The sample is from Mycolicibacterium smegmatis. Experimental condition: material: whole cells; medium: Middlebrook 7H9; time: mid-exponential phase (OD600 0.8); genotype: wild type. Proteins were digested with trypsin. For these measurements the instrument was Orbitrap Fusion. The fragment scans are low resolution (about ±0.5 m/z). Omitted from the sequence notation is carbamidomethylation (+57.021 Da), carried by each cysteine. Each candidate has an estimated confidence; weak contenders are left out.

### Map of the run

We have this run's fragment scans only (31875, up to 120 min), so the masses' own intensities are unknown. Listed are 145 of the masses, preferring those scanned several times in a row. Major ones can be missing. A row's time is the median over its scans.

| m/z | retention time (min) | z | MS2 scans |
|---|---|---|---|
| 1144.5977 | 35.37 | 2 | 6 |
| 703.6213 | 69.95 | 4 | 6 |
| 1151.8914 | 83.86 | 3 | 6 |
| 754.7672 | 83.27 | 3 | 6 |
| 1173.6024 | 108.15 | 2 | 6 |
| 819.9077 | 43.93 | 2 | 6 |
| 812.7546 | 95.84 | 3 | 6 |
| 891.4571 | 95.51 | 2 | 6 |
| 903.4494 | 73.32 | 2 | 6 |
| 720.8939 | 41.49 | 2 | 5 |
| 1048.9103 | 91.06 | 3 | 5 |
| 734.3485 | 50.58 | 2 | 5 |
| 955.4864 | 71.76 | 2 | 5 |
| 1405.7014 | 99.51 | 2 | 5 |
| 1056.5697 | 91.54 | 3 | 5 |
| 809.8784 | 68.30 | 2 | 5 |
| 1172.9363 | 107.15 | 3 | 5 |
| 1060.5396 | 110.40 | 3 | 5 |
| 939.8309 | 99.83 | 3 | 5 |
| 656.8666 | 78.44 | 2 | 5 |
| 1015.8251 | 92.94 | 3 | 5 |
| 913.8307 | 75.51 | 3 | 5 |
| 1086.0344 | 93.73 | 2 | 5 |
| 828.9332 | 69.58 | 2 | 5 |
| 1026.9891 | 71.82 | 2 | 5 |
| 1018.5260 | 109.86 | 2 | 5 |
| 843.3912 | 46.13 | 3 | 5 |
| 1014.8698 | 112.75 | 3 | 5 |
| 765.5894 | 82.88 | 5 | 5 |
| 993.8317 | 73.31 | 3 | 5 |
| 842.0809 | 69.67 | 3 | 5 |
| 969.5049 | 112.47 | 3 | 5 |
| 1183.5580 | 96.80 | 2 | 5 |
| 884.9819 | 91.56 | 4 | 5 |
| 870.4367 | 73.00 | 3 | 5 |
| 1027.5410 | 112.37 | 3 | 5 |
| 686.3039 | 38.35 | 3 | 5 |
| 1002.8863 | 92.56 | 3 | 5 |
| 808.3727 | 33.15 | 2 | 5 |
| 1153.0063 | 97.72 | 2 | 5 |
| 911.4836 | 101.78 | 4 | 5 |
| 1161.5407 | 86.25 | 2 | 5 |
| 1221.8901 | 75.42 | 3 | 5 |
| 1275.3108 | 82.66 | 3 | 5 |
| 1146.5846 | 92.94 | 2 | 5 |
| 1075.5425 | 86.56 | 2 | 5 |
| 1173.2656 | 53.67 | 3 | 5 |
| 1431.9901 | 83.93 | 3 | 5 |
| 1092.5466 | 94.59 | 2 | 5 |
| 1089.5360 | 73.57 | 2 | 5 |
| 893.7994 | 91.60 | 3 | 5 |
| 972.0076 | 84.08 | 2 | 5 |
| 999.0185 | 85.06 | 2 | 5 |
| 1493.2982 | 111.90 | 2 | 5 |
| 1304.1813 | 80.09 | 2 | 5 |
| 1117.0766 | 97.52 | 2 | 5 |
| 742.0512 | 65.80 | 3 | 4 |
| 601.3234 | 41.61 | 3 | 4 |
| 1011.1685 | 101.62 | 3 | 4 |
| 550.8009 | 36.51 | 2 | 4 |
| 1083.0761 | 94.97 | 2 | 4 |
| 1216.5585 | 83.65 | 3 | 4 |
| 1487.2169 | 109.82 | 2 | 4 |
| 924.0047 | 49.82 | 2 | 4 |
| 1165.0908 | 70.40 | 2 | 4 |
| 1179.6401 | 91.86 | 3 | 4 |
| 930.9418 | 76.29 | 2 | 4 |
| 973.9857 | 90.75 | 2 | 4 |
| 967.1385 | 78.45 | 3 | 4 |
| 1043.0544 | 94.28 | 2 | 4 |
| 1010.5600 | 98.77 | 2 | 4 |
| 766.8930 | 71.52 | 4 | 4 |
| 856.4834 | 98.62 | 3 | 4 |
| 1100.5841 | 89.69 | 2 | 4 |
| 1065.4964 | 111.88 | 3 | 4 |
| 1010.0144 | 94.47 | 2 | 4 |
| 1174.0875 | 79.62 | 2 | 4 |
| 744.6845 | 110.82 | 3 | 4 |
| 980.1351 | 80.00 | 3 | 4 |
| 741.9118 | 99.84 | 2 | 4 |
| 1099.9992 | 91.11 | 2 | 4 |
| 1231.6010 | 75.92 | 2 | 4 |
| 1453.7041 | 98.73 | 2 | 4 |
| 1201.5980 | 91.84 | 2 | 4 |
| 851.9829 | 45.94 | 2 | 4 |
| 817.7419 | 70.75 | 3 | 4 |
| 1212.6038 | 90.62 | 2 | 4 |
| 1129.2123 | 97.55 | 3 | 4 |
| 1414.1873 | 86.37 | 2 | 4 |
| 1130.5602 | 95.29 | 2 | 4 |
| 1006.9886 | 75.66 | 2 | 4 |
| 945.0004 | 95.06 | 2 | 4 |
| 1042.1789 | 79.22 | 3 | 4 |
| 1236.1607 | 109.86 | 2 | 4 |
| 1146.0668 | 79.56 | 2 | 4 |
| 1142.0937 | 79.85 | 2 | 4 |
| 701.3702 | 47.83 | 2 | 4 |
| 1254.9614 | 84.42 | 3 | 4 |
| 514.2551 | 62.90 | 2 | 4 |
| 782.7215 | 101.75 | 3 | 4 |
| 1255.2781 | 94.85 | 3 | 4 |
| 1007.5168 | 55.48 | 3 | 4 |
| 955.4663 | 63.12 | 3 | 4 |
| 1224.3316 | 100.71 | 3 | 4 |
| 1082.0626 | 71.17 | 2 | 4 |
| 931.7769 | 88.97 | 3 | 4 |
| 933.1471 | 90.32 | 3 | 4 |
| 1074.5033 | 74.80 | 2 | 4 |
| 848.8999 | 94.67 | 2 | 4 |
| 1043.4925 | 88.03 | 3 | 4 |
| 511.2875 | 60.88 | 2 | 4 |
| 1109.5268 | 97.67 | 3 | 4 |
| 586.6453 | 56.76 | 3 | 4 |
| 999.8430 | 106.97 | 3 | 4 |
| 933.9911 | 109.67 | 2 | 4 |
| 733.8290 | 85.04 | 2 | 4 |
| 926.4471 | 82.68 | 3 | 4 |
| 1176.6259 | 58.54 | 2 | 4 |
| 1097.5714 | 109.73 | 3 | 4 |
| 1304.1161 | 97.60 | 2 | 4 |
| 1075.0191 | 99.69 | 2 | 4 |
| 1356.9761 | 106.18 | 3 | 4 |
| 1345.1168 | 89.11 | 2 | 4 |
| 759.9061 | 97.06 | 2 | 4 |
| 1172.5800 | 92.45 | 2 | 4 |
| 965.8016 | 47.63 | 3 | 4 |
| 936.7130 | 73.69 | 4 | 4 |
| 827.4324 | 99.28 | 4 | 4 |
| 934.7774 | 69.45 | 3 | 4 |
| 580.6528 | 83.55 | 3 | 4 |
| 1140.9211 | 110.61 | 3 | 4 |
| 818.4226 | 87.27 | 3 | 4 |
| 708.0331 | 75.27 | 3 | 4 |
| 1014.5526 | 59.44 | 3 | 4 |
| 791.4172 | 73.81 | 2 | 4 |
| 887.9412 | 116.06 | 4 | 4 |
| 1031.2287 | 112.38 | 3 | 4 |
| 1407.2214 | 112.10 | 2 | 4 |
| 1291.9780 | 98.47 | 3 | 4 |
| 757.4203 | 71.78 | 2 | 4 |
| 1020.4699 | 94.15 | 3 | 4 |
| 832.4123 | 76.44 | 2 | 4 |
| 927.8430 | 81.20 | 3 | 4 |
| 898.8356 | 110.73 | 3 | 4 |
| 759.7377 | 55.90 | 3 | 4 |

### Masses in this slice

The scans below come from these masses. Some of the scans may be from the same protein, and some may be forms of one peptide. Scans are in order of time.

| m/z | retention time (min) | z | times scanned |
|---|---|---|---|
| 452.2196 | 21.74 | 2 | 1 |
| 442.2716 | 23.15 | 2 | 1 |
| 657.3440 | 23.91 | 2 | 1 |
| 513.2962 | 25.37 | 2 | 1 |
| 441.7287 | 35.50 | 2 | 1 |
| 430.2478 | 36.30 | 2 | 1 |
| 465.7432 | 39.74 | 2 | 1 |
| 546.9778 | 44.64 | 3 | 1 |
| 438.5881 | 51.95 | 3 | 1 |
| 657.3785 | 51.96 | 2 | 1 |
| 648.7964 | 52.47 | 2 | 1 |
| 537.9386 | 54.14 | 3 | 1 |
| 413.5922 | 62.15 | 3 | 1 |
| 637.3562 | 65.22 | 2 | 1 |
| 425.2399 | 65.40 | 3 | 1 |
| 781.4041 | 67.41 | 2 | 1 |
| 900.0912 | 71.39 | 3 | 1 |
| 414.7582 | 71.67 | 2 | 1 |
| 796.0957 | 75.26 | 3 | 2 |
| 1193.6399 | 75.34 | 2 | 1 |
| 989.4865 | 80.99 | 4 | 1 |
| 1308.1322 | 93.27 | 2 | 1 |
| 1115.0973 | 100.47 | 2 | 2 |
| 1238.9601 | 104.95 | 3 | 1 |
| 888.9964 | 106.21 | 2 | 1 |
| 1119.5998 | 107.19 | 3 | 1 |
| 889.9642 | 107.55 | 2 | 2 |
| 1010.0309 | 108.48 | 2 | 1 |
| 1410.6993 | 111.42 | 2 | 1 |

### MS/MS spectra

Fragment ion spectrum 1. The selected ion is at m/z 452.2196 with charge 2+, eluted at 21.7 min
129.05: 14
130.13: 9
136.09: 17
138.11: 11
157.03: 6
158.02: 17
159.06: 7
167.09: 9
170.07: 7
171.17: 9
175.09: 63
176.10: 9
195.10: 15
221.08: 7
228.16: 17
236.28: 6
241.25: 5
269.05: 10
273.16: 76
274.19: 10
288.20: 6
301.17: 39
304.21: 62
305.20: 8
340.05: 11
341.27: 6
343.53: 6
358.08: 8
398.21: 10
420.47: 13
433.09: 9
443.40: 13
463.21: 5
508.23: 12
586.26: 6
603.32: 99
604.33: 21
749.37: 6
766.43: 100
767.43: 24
Proposed peptide: HYGIEER [firm]
Ion assignments: 766.43 = y6; 603.32 = y5; 273.16 = a2; 175.09 = y1; 304.21 = y2; 301.17 = b2; 767.43 = y6 iso1; 604.33 = y5 iso1; 136.09 = Imm-Y; 443.40 = precursor-H2O++; 358.08 = b3; 236.28 = b4++; 586.26 = y5-NH3; 749.37 = y6-NH3

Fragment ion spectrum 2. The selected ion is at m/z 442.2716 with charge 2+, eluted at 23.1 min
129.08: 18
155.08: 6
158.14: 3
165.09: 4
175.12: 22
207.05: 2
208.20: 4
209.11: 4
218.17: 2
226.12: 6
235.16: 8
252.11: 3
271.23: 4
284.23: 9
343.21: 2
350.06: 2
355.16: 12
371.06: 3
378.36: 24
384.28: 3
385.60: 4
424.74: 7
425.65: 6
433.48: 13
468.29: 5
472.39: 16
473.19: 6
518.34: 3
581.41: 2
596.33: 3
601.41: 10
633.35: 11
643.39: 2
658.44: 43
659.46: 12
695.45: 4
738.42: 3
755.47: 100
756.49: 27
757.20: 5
Proposed peptide: KPGEALIR [firm]
Ion assignments: 755.47 = y7; 658.44 = y6; 756.49 = y7 iso1; 378.36 = y7++; 175.12 = y1; 472.39 = y4; 433.48 = precursor-H2O++; 659.46 = y6 iso1; 355.16 = b7++; 601.41 = y5; 226.12 = b2; 208.20 = b2-H2O; 271.23 = y2-NH3; 596.33 = b6; 738.42 = y7-NH3; 158.14 = y1-NH3

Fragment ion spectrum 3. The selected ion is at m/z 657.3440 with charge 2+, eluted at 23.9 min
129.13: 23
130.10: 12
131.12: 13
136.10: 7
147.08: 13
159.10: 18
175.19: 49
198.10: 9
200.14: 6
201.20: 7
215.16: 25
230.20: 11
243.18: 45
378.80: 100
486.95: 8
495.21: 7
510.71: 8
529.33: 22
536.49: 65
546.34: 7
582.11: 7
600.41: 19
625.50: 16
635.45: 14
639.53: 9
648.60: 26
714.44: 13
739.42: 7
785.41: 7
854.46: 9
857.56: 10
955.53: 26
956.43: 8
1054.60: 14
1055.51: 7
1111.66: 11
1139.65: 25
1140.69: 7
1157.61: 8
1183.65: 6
Proposed peptide: LEVTDRAPQER [firm]
Ion assignments: 378.80 = y6++; 536.49 = y9++; 175.19 = y1; 243.18 = b2; 955.53 = y8-NH3; 648.60 = precursor-H2O++; 215.16 = a2; 1139.65 = b10; 529.33 = y4; 600.41 = y5; 1054.60 = y9-NH3; 714.44 = b6; 1111.66 = a10; 854.46 = y7-NH3; 486.95 = y8++; 956.43 = y8-NH3 iso1; 1140.69 = b10 iso1; 1055.51 = y9-NH3 iso1; 785.41 = b7; 739.42 = y6-NH3; 1183.65 = y10-NH3

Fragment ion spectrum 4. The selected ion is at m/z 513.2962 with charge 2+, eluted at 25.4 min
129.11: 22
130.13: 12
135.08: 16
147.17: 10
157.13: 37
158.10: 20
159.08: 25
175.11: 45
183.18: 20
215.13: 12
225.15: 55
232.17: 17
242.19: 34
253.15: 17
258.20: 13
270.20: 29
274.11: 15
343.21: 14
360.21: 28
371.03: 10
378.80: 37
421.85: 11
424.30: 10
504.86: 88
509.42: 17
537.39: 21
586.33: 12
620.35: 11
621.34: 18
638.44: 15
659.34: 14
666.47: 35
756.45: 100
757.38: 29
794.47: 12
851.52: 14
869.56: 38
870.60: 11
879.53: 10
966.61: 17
Proposed peptide: RIPGIEQGR [firm]
Ion assignments: 756.45 = y7; 175.11 = y1; 869.56 = y8; 157.13 = y1-H2O; 378.80 = y7++; 666.47 = b6; 242.19 = a2; 757.38 = y7 iso1; 270.20 = b2; 360.21 = y3; 129.11 = a1; 537.39 = b5; 232.17 = y2; 253.15 = b2-NH3; 509.42 = a5; 638.44 = a6; 851.52 = b8; 343.21 = y3-NH3; 659.34 = y6; 794.47 = b7; 215.13 = y2-NH3; 870.60 = y8 iso1; 424.30 = b4

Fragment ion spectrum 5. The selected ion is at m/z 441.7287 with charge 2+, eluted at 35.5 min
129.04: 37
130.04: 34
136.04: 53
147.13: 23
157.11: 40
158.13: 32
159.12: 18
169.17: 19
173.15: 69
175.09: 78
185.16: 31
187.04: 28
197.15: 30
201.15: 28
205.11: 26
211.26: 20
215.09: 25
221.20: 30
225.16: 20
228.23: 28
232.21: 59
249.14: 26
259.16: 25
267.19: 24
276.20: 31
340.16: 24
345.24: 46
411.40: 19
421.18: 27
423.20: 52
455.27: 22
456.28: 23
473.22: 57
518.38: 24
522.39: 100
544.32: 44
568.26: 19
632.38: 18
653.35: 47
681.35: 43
Proposed peptide: GATMVFTR [firm]
Ion assignments: 522.39 = y4; 175.09 = y1; 423.20 = y3; 653.35 = y5; 157.11 = y1-H2O; 129.04 = b2; 276.20 = y2; 259.16 = y2-NH3

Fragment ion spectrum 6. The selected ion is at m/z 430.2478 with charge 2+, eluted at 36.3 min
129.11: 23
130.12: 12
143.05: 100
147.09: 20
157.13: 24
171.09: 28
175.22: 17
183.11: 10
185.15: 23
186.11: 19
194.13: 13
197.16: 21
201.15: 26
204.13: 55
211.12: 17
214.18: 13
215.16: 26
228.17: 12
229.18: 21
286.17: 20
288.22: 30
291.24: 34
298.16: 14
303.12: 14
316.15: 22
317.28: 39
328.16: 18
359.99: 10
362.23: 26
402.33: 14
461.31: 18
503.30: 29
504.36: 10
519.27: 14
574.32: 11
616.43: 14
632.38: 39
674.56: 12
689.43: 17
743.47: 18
Proposed peptide: GLDLVASGK [firm]
Ion assignments: 143.05 = a2; 204.13 = y2; 291.24 = y3; 171.09 = b2; 362.23 = y4; 129.11 = y1-H2O; 286.17 = b3; 147.09 = y1; 461.31 = y5; 689.43 = y7; 574.32 = y6

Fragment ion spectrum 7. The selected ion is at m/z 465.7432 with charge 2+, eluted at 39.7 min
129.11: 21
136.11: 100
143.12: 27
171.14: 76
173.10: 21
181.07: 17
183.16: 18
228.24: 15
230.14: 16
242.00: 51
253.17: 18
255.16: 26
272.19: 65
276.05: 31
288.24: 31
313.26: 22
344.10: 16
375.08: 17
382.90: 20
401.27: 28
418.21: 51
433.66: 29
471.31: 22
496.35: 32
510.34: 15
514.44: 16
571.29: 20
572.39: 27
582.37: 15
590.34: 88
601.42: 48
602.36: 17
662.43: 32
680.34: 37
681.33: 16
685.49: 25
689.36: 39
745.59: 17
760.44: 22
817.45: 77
Proposed peptide: LGAVGDGWR [firm]
Ion assignments: 590.34 = y5; 817.45 = y8; 171.14 = b2; 418.21 = y3; 689.36 = y6; 143.12 = a2; 313.26 = a4; 760.44 = y7; 344.10 = y2-NH3

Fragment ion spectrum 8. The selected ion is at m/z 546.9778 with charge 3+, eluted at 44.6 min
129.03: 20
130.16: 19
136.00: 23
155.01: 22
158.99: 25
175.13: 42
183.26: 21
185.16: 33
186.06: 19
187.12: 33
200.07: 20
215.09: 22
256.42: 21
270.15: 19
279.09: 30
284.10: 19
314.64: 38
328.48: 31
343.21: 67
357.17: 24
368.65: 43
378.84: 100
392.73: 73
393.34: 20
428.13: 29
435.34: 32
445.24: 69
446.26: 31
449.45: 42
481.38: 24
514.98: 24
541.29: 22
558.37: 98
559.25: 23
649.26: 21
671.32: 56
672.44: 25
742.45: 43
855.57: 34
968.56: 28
Proposed peptide: GAPHAHNVLAILAAQR [firm]
Ion assignments: 558.37 = y5; 392.73 = b8++; 445.24 = y4; 343.21 = b7++; 671.32 = y6; 742.45 = y7; 449.45 = b9++; 175.13 = y1; 855.57 = y8; 428.13 = y8++ or y4-NH3; 968.56 = b10; 672.44 = y6 iso1; 357.17 = y3-NH3; 559.25 = y5 iso1; 129.03 = b2

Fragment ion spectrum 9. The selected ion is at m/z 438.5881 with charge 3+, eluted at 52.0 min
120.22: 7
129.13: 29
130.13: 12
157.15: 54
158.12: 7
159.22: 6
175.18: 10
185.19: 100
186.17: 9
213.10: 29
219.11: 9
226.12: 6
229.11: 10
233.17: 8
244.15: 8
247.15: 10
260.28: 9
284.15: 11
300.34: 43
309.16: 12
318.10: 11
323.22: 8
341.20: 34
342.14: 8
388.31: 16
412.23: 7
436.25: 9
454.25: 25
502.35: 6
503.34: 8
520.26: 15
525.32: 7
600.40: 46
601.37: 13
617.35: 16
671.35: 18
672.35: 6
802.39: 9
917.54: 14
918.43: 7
Proposed peptide: VIALDMAPDKLK [firm]
Ion assignments: 185.19 = a2; 600.40 = y5; 129.13 = y1-H2O; 213.10 = b2; 671.35 = y6; 388.31 = y3; 917.54 = y8; 601.37 = y5 iso1; 284.15 = b3; 802.39 = y7; 260.28 = y2; 503.34 = y4; 918.43 = y8 iso1; 672.35 = y6 iso1

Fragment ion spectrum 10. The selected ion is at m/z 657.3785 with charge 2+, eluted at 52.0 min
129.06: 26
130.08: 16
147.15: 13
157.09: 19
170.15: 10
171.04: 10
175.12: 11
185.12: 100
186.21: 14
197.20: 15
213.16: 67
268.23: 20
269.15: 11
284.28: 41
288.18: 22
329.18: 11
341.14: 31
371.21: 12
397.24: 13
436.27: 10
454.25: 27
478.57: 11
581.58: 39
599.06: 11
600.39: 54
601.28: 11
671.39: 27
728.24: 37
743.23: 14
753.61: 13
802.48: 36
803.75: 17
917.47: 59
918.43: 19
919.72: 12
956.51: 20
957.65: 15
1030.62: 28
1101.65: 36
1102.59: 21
The same neutral mass as scan 9, at another charge and at about the same time. The peaks in common include scan 9's b2, b3, y5, y6, y7 and y8.
Proposed peptide: VIALDMAPDKLK [firm]
Ion assignments: 185.12 = a2; 213.16 = b2; 917.47 = y8; 600.39 = y5; 284.28 = b3; 802.48 = y7; 1101.65 = y10; 1030.62 = y9; 671.39 = y6; 129.06 = y1-H2O; 1102.59 = y10 iso1; 918.43 = y8 iso1; 397.24 = b4; 147.15 = y1; 371.21 = y3-NH3; 601.28 = y5 iso1; 599.06 = y11-H2O++

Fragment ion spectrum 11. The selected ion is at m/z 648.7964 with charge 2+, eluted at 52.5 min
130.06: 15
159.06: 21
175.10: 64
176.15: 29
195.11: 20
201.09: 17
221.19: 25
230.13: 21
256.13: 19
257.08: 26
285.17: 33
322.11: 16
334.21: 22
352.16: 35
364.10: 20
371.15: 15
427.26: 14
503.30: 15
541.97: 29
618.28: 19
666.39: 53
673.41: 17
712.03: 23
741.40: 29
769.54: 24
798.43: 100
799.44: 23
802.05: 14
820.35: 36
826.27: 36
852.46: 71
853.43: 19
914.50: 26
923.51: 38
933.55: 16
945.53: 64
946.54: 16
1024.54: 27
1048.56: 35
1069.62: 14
Proposed peptide: FTDISDEQWR [firm]
Ion assignments: 175.10 = y1; 820.35 = y6; 1048.56 = y8; 221.19 = a2; 159.06 = Imm-W; 364.10 = b3; 618.28 = y4; 933.55 = y7

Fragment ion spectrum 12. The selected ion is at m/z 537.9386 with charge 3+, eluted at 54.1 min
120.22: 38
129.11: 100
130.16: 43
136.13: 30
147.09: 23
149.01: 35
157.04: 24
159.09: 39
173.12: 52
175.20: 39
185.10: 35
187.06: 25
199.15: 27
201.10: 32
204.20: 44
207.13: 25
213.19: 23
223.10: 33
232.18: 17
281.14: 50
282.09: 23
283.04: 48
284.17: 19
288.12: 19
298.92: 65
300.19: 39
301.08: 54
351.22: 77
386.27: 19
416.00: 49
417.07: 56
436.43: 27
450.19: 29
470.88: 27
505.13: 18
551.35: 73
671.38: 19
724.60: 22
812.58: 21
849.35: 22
Proposed peptide: AGEKLDGEGGFTVFGK [firm]
Ion assignments: 129.11 = b2; 351.22 = y3; 551.35 = y5; 204.20 = y2; 120.22 = Imm-F; 450.19 = y4; 187.06 = y2-NH3; 147.09 = y1; 724.60 = b15-H2O++; 812.58 = y8; 671.38 = b7; 386.27 = b4

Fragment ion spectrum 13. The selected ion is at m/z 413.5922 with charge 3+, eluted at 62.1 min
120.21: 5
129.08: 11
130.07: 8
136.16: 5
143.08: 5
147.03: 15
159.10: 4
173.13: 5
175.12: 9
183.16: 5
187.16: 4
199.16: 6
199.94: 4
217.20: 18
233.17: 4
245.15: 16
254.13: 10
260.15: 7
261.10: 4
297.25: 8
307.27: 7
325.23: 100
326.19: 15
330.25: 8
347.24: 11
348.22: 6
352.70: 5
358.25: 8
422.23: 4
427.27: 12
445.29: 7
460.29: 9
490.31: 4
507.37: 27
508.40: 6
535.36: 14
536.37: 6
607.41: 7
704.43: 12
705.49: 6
Proposed peptide: RPAPLPFLSIK [firm]
Ion assignments: 325.23 = b3; 147.03 = y1; 535.36 = b5; 704.43 = y6; 129.08 = a1 or y1-H2O; 347.24 = y3; 254.13 = b2; 460.29 = y4; 297.25 = a3; 330.25 = y3-NH3; 607.41 = y5; 260.15 = y2; 307.27 = b3-H2O; 705.49 = y6 iso1; 536.37 = b5 iso1; 352.70 = y6++; 120.21 = Imm-F; 422.23 = b4; 490.31 = b9++

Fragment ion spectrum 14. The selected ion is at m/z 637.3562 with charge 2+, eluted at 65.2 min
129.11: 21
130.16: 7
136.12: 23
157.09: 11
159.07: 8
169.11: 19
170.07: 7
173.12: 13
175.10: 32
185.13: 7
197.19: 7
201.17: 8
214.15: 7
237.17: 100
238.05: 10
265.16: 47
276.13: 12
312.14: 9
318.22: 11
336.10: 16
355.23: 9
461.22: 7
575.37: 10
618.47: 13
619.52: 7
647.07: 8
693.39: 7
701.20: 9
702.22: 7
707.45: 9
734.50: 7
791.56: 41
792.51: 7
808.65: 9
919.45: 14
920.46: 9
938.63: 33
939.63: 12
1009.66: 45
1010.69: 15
Proposed peptide: TYAFGVPLLHR [firm]
Ion assignments: 237.17 = a2; 265.16 = b2; 1009.66 = y9; 791.56 = y7; 938.63 = y8; 175.10 = y1; 136.12 = Imm-Y; 336.10 = b3; 1010.69 = y9 iso1; 618.47 = y5-NH3; 939.63 = y8 iso1; 318.22 = b3-H2O; 157.09 = y1-H2O; 312.14 = y2; 792.51 = y7 iso1; 734.50 = y6; 619.52 = y5-NH3 iso1

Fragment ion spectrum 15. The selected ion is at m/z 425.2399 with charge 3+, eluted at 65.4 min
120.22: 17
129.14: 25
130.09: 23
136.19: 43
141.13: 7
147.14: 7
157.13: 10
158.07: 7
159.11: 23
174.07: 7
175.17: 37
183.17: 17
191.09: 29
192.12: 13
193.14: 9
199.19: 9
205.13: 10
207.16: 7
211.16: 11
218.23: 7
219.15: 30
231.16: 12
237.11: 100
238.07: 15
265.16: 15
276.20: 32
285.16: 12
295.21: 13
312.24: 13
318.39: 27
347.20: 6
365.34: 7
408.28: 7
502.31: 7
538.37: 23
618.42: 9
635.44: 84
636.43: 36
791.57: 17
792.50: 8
The same neutral mass as scan 14, in a different charge state and at about the same time. The peaks in common include scan 14's b2, y1, y2 and y7.
Proposed peptide: TYAFGVPLLHR [firm]
Ion assignments: 237.11 = a2; 635.44 = y5; 136.19 = Imm-Y; 175.17 = y1; 636.43 = y5 iso1; 318.39 = y5++; 538.37 = y4; 120.22 = Imm-F; 791.57 = y7; 265.16 = b2; 295.21 = y2-NH3; 312.24 = y2; 618.42 = y5-NH3; 792.50 = y7 iso1; 408.28 = y3-NH3

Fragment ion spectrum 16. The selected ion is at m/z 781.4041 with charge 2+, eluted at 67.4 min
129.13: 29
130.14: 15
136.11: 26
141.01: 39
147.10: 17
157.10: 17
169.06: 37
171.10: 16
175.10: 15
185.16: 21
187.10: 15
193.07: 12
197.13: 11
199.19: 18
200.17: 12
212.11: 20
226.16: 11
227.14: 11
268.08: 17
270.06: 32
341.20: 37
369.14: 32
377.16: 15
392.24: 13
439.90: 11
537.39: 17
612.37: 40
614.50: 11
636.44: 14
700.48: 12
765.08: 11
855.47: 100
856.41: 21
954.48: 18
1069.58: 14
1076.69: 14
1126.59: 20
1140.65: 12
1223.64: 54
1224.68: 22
Proposed peptide: VAPAPGDVPVFSSYR [firm]
Ion assignments: 855.47 = y7; 1223.64 = y11; 612.37 = y11++; 136.11 = Imm-Y; 1224.68 = b13; 856.41 = y7 iso1; 1126.59 = y10; 954.48 = y8; 268.08 = b3; 157.10 = y1-H2O; 171.10 = b2; 175.10 = y1; 1069.58 = y9

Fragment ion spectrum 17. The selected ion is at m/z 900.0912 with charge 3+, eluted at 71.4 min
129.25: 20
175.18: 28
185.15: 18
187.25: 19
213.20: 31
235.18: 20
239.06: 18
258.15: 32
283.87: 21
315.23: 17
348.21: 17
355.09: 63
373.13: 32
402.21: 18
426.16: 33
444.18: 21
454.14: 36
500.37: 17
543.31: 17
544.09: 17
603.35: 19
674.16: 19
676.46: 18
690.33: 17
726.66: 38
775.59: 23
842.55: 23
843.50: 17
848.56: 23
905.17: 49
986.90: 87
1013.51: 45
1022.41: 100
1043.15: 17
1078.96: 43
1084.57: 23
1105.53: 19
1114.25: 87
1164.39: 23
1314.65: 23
Proposed peptide: EGADVAIAYLDEHDDATHTASLVER [firm]
Ion assignments: 1022.41 = y18++; 986.90 = y17++; 1114.25 = y20++; 355.09 = b4-H2O; 905.17 = y16++; 1013.51 = y9; 1078.96 = y19++; 726.66 = y13++; 454.14 = b5-H2O; 373.13 = b4; 258.15 = b3; 175.18 = y1; 1314.65 = y12; 848.56 = y15++; 1084.57 = y10; 775.59 = y7; 444.18 = a5; 603.35 = y5; 187.25 = b4++ or b2; 1105.53 = y20-NH3++ or y20-H2O++; 543.31 = b6

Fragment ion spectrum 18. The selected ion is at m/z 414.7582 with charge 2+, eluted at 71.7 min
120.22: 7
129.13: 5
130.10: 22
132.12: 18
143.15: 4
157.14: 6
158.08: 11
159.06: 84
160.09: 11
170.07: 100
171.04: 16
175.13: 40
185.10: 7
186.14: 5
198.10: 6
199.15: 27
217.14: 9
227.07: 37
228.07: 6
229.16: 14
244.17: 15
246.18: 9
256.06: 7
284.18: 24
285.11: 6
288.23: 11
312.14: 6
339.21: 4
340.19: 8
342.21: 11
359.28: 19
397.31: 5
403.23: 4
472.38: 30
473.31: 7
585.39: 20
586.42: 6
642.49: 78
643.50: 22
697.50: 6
Proposed peptide: WGLLLAR [firm]
Ion assignments: 642.49 = y6; 175.13 = y1; 472.38 = y4; 643.50 = y6 iso1; 585.39 = y5; 359.28 = y3; 244.17 = b2; 229.16 = y2-NH3; 342.21 = y3-NH3; 158.08 = y1-NH3; 246.18 = y2; 340.19 = b3-NH3; 473.31 = y4 iso1; 157.14 = y1-H2O; 586.42 = y5 iso1; 339.21 = b3-H2O

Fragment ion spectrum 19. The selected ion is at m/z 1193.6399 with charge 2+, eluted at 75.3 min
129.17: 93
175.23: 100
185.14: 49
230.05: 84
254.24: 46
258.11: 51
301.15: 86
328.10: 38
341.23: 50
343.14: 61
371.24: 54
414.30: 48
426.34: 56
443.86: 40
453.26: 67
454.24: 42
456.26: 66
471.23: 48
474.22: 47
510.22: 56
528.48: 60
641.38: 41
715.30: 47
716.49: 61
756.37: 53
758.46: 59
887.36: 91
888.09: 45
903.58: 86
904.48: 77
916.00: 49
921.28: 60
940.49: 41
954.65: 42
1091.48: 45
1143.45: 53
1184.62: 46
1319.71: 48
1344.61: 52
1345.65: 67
Proposed peptide: TAGALGGIDIVVNNVAYQRPTEK [firm]
Ion assignments: 129.17 = y1-H2O; 301.15 = b4; 230.05 = b3; 453.26 = b6-H2O; 921.28 = y7; 528.48 = b7; 758.46 = y6; 510.22 = b7-H2O; 1143.45 = y22++; 756.37 = b9; 471.23 = b6; 1319.71 = y11; 414.30 = b5; 474.22 = y4; 1184.62 = precursor-H2O++; 1091.48 = y9; 641.38 = b8

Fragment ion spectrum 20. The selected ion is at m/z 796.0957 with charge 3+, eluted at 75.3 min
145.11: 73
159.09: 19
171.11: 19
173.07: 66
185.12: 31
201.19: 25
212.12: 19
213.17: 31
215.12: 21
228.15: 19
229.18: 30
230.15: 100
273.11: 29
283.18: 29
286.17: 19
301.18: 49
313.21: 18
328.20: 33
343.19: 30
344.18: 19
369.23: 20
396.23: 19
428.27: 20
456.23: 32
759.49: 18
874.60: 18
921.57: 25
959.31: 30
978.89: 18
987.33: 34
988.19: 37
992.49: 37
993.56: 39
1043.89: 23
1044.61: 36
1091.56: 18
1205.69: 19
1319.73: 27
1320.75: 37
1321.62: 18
The same neutral mass as scan 19, in a different charge state and at about the same time. The peaks in common include scan 19's b3, b4, y7, y9 and y11.
Proposed peptide: TAGALGGIDIVVNNVAYQRPTEK [good]
Ion assignments: 230.15 = b3; 145.11 = a2; 173.07 = b2; 301.18 = b4; 992.49 = y8; 987.33 = y18++; 456.23 = y4-H2O; 273.11 = a4; 283.18 = b4-H2O; 1319.73 = y11; 921.57 = y7; 1043.89 = y19++; 396.23 = b5-H2O; 212.12 = b3-H2O; 1205.69 = y10; 759.49 = y13++; 1091.56 = y9

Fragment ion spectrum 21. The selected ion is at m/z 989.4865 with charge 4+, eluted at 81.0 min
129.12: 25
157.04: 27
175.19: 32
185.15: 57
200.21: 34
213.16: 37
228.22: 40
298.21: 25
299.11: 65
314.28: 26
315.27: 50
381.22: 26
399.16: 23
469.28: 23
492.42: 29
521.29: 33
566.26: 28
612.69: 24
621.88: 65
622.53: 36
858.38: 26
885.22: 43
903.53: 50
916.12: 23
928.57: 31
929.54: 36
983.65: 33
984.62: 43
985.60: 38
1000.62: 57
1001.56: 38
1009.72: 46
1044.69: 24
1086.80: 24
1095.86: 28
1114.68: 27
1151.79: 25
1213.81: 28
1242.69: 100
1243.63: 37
Proposed peptide: ALNLGNPDPAETYSSSPHLYEDLDIPTDATGTVGKPAK [tentative]
Ion assignments: 1242.69 = y13; 299.11 = b3; 621.88 = y13++; 185.15 = b2; 315.27 = y3; 1243.63 = y13 iso1; 929.54 = y10; 200.21 = y2-H2O; 566.26 = b6-NH3; 858.38 = y9; 298.21 = y3-NH3; 129.12 = y1-H2O; 1044.69 = y11; 469.28 = b5

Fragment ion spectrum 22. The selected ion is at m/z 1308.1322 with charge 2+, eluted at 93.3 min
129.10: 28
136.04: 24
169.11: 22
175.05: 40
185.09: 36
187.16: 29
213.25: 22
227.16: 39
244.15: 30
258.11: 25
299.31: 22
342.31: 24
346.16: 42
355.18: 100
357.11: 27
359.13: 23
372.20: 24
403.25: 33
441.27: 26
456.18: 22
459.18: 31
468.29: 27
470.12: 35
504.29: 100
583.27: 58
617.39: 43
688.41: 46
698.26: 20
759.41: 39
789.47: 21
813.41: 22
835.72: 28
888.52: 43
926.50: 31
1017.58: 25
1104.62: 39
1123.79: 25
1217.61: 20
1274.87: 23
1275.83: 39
Proposed peptide: LTEDPEQLDVEELSEEAAITGAQK [firm]
Ion assignments: 504.29 = y5; 688.41 = y7; 617.39 = y6; 888.52 = y9; 346.16 = y3; 759.41 = y8; 1104.62 = y11; 403.25 = y4; 459.18 = b4; 926.50 = b8; 187.16 = a2; 129.10 = y1-H2O; 441.27 = b4-H2O; 1017.58 = y10; 258.11 = y2-NH3; 813.41 = b7; 1217.61 = y12

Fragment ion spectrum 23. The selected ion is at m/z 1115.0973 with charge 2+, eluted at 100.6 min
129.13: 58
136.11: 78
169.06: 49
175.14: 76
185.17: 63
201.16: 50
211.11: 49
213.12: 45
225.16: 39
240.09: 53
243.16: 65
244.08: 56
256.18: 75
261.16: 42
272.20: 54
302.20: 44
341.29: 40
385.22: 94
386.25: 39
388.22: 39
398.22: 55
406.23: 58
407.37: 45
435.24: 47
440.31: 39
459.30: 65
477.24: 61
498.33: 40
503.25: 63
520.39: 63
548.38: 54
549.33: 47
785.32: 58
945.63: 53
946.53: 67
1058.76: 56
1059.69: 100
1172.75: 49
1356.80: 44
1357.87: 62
Proposed peptide: AALEYLPDGGAIINTASINGLR [good]
Ion assignments: 385.22 = b4; 136.11 = Imm-Y; 175.14 = y1; 256.18 = b3; 459.30 = y4; 785.32 = y16++; 1058.76 = y10; 548.38 = b5; 945.63 = y9; 1356.80 = y14

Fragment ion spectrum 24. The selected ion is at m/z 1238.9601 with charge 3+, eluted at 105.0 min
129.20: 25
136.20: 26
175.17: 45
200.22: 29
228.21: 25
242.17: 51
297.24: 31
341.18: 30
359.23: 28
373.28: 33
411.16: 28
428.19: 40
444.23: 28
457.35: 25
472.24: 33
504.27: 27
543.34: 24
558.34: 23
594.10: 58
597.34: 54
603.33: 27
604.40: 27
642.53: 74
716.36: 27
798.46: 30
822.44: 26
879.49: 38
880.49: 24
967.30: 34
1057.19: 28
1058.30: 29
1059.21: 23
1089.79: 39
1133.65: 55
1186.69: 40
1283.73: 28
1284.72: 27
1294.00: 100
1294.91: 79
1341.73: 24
Proposed peptide: AGLMMVLLDEDEKAHQDAFIFGPPPLGPGAPPLDR [good]
Ion assignments: 642.53 = y13++; 594.10 = y12++; 597.34 = y5; 242.17 = b3; 175.17 = y1; 1186.69 = y12; 1089.79 = y11; 879.49 = y9; 967.30 = y19++; 373.28 = b4; 1058.30 = b19++; 1283.73 = y13; 603.33 = b6; 504.27 = b5; 716.36 = b7; 1284.72 = y13 iso1; 822.44 = y8; 129.20 = b2; 880.49 = y9 iso1

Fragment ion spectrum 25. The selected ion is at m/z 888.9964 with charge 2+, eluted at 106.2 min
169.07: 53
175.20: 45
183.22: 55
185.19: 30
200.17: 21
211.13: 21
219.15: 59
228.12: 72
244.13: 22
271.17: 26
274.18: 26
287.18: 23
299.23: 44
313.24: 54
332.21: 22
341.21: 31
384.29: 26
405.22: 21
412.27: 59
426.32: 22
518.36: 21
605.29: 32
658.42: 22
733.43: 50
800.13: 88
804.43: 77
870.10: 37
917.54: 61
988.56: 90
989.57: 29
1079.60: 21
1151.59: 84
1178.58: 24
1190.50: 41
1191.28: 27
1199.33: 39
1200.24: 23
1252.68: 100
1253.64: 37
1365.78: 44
Proposed peptide: GAVIALTYALAQSLTER [firm]
Ion assignments: 1252.68 = y11; 988.56 = y9; 1151.59 = y10; 804.43 = y7; 228.12 = b3; 917.54 = y8; 412.27 = b5; 313.24 = a4; 733.43 = y6; 175.20 = y1; 1365.78 = y12; 1253.64 = y11 iso1; 605.29 = y5; 341.21 = b4; 989.57 = y9 iso1; 384.29 = a5; 287.18 = y2-NH3; 518.36 = y4; 200.17 = a3; 211.13 = b3-NH3; 405.22 = y3

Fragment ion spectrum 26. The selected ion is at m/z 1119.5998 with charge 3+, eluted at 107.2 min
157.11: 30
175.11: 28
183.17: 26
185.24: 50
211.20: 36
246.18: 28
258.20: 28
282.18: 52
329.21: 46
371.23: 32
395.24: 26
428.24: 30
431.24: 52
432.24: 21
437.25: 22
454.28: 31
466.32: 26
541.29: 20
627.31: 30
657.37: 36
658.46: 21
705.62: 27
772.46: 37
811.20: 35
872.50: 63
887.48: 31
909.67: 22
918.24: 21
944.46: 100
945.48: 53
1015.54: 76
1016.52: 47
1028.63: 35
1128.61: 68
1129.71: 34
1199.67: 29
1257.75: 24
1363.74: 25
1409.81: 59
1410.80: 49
Proposed peptide: ALAENGIEHPFAIQELTLPLALAGDDLIGQAR [good]
Ion assignments: 944.46 = y9; 1015.54 = y10; 1128.61 = y11; 1409.81 = y14; 945.48 = y9 iso1; 431.24 = y4; 185.24 = b2; 1410.80 = y14 iso1; 1016.52 = y10 iso1; 329.21 = y6++; 772.46 = y7; 657.37 = y6; 811.20 = b15++; 1129.71 = y11 iso1; 887.48 = y8; 157.11 = a2 or y1-H2O; 1199.67 = y12; 246.18 = y2; 175.11 = y1; 705.62 = y14++; 1363.74 = b13; 918.24 = b17++

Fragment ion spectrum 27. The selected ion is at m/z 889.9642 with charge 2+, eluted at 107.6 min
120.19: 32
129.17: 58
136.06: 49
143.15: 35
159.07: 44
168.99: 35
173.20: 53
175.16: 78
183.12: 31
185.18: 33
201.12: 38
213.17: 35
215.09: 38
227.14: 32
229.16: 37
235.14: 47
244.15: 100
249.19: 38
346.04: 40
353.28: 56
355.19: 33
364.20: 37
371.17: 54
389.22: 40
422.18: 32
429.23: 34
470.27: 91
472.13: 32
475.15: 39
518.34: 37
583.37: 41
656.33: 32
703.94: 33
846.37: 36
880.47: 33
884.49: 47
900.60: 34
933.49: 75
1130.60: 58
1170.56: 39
Proposed peptide: ESATFLTELFGLPEPK [good]
Ion assignments: 244.15 = y2; 470.27 = y4; 129.17 = y1-H2O; 1130.60 = y10; 371.17 = b4-H2O; 583.37 = y5; 389.22 = b4; 900.60 = y8; 120.19 = Imm-F

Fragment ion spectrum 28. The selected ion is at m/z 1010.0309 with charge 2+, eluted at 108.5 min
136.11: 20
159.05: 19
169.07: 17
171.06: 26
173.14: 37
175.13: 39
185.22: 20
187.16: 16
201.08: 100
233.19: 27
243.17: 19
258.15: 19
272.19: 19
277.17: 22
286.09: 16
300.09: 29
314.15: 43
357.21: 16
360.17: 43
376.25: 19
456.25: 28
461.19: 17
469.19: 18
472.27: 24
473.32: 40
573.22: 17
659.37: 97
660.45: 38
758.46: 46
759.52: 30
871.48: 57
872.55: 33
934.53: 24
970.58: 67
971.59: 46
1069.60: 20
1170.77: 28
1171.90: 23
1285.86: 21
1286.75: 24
Proposed peptide: AELFDGTDTVVLVWLGQR [firm]
Ion assignments: 201.08 = b2; 659.37 = y5; 970.58 = y8; 871.48 = y7; 758.46 = y6; 971.59 = y8 iso1; 314.15 = b3; 360.17 = y3; 473.32 = y4; 175.13 = y1; 660.45 = y5 iso1; 173.14 = a2; 872.55 = y7 iso1; 1170.77 = y10; 456.25 = y4-NH3; 1171.90 = y10 iso1; 1285.86 = y11; 1069.60 = y9; 159.05 = Imm-W; 461.19 = b4; 286.09 = a3 or y2-NH3

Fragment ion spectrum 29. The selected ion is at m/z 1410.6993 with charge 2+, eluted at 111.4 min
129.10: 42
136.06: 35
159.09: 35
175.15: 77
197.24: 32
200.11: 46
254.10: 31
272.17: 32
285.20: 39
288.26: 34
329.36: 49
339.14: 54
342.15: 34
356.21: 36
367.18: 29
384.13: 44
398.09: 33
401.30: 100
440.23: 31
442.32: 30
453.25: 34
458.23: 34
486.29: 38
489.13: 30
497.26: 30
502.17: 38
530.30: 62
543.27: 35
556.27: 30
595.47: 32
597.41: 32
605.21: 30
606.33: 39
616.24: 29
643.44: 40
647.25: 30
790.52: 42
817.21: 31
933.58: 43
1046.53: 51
Proposed peptide: IGNVLYEDFEPVAVLDWEMATVGPR [good]
Ion assignments: 175.15 = y1; 1046.53 = y9; 329.36 = y3; 384.13 = b4; 285.20 = b3; 159.09 = Imm-W; 136.06 = Imm-Y; 272.17 = y2; 497.26 = b5; 367.18 = b4-NH3

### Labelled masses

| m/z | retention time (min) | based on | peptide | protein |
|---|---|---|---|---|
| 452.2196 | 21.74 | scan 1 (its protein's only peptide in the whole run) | HYGIEER | rshA (rests on one peptide) |
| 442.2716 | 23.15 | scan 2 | KPGEALIR | eltD |
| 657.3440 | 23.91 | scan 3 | LEVTDRAPQER | Transcriptional regulator, TetR family protein (A0QR78) |
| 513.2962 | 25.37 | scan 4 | RIPGIEQGR | OB-fold nucleic acid binding domain protein (A0QW11) |
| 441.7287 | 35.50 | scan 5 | GATMVFTR | rhlE |
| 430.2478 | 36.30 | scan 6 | GLDLVASGK | eltD |
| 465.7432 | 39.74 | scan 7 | LGAVGDGWR | Acyl-CoA dehydrogenase (I7GB42) |
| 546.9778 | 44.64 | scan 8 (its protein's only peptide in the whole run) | GAPHAHNVLAILAAQR | Aldehyde oxidase and xanthine dehydrogenase molybdopterin binding protein (I7FWT1) (rests on one peptide) |
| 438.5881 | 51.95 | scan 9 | VIALDMAPDKLK | eltD |
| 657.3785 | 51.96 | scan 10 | VIALDMAPDKLK | eltD |
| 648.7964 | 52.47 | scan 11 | FTDISDEQWR | Short-chain dehydrogenase/reductase SDR (I7G4W0) |
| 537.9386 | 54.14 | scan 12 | AGEKLDGEGGFTVFGK | Dihydrodipicolinate reductase (A0QQV9) |
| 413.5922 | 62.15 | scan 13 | RPAPLPFLSIK | Aldehyde dehydrogenase (A0QQV4) |
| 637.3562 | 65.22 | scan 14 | TYAFGVPLLHR | rhlE |
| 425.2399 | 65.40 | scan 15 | TYAFGVPLLHR | rhlE |
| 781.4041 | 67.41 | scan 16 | VAPAPGDVPVFSSYR | Phosphotransferase enzyme family protein (A0QU15) |
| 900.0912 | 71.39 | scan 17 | EGADVAIAYLDEHDDATHTASLVER | Short-chain dehydrogenase/reductase SDR (I7G4W0) |
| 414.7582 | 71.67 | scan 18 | WGLLLAR | Acyl-CoA dehydrogenase (I7GB42) |
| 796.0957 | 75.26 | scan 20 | TAGALGGIDIVVNNVAYQRPTEK | Short-chain dehydrogenase/reductase SDR (I7G4W0) |
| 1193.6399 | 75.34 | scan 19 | TAGALGGIDIVVNNVAYQRPTEK | Short-chain dehydrogenase/reductase SDR (I7G4W0) |
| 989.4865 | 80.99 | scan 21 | ALNLGNPDPAETYSSSPHLYEDLDIPTDATGTVGKPAK (uncertain) | rhlE, if the peptide is right |
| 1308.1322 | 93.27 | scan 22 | LTEDPEQLDVEELSEEAAITGAQK | OB-fold nucleic acid binding domain protein (A0QW11) |
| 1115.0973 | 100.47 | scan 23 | AALEYLPDGGAIINTASINGLR | Short-chain dehydrogenase/reductase SDR (I7G4W0) |
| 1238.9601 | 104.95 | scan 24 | AGLMMVLLDEDEKAHQDAFIFGPPPLGPGAPPLDR | Transcriptional regulator, TetR family protein (A0QR78) |
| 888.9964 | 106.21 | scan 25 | GAVIALTYALAQSLTER | Short-chain dehydrogenase/reductase SDR (I7G4W0) |
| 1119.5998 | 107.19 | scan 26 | ALAENGIEHPFAIQELTLPLALAGDDLIGQAR | rhlE |
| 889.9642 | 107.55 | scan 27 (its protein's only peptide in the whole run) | ESATFLTELFGLPEPK | Glyoxalase/bleomycin resistance protein/dioxygenase (A0R236) (rests on one peptide) |
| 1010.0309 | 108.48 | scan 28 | AELFDGTDTVVLVWLGQR | OB-fold nucleic acid binding domain protein (A0QW11) |
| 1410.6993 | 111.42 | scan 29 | IGNVLYEDFEPVAVLDWEMATVGPR | Phosphotransferase enzyme family protein (A0QU15) |

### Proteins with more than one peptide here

- Scans 2, 6, 9 and 10: 3 peptides of Erythritol/L-threitol dehydrogenase (eltD, A0QXD8). These scans cover residues 31-38, 211-222 and 344-352 of its 362 residues.
- Scans 3 and 24: 2 peptides of Transcriptional regulator, TetR family protein (MSMEG_1015, A0QR78). These scans cover residues 13-23 and 73-107 of its 204 residues.
- Scans 4, 22 and 28: 3 peptides of OB-fold nucleic acid binding domain protein (MSMEG_2768, A0QW11). These scans cover residues 15-38 and 70-96 of its 123 residues.
- Scans 5, 14, 15 and 26: 3 peptides of RNA helicase (rhlE, I7G5C3). These scans cover residues 32-63, 69-79 and 270-277 of its 514 residues. Scan 21 may belong here too.
- Scans 7 and 18: 2 peptides of Acyl-CoA dehydrogenase (MSMEI_6406, I7GB42). These scans cover residues 157-163 and 216-224 of its 396 residues.
- Scans 11, 17, 19, 20, 23 and 25: 5 peptides of Short-chain dehydrogenase/reductase SDR (MSMEI_1739, I7G4W0). These scans cover residues 73-97, 122-154, 170-191 and 204-220 of its 295 residues.
- Scans 16 and 29: 2 peptides of Phosphotransferase enzyme family protein (MSMEG_2042, A0QU15). These scans cover residues 80-94 and 253-277 of its 378 residues.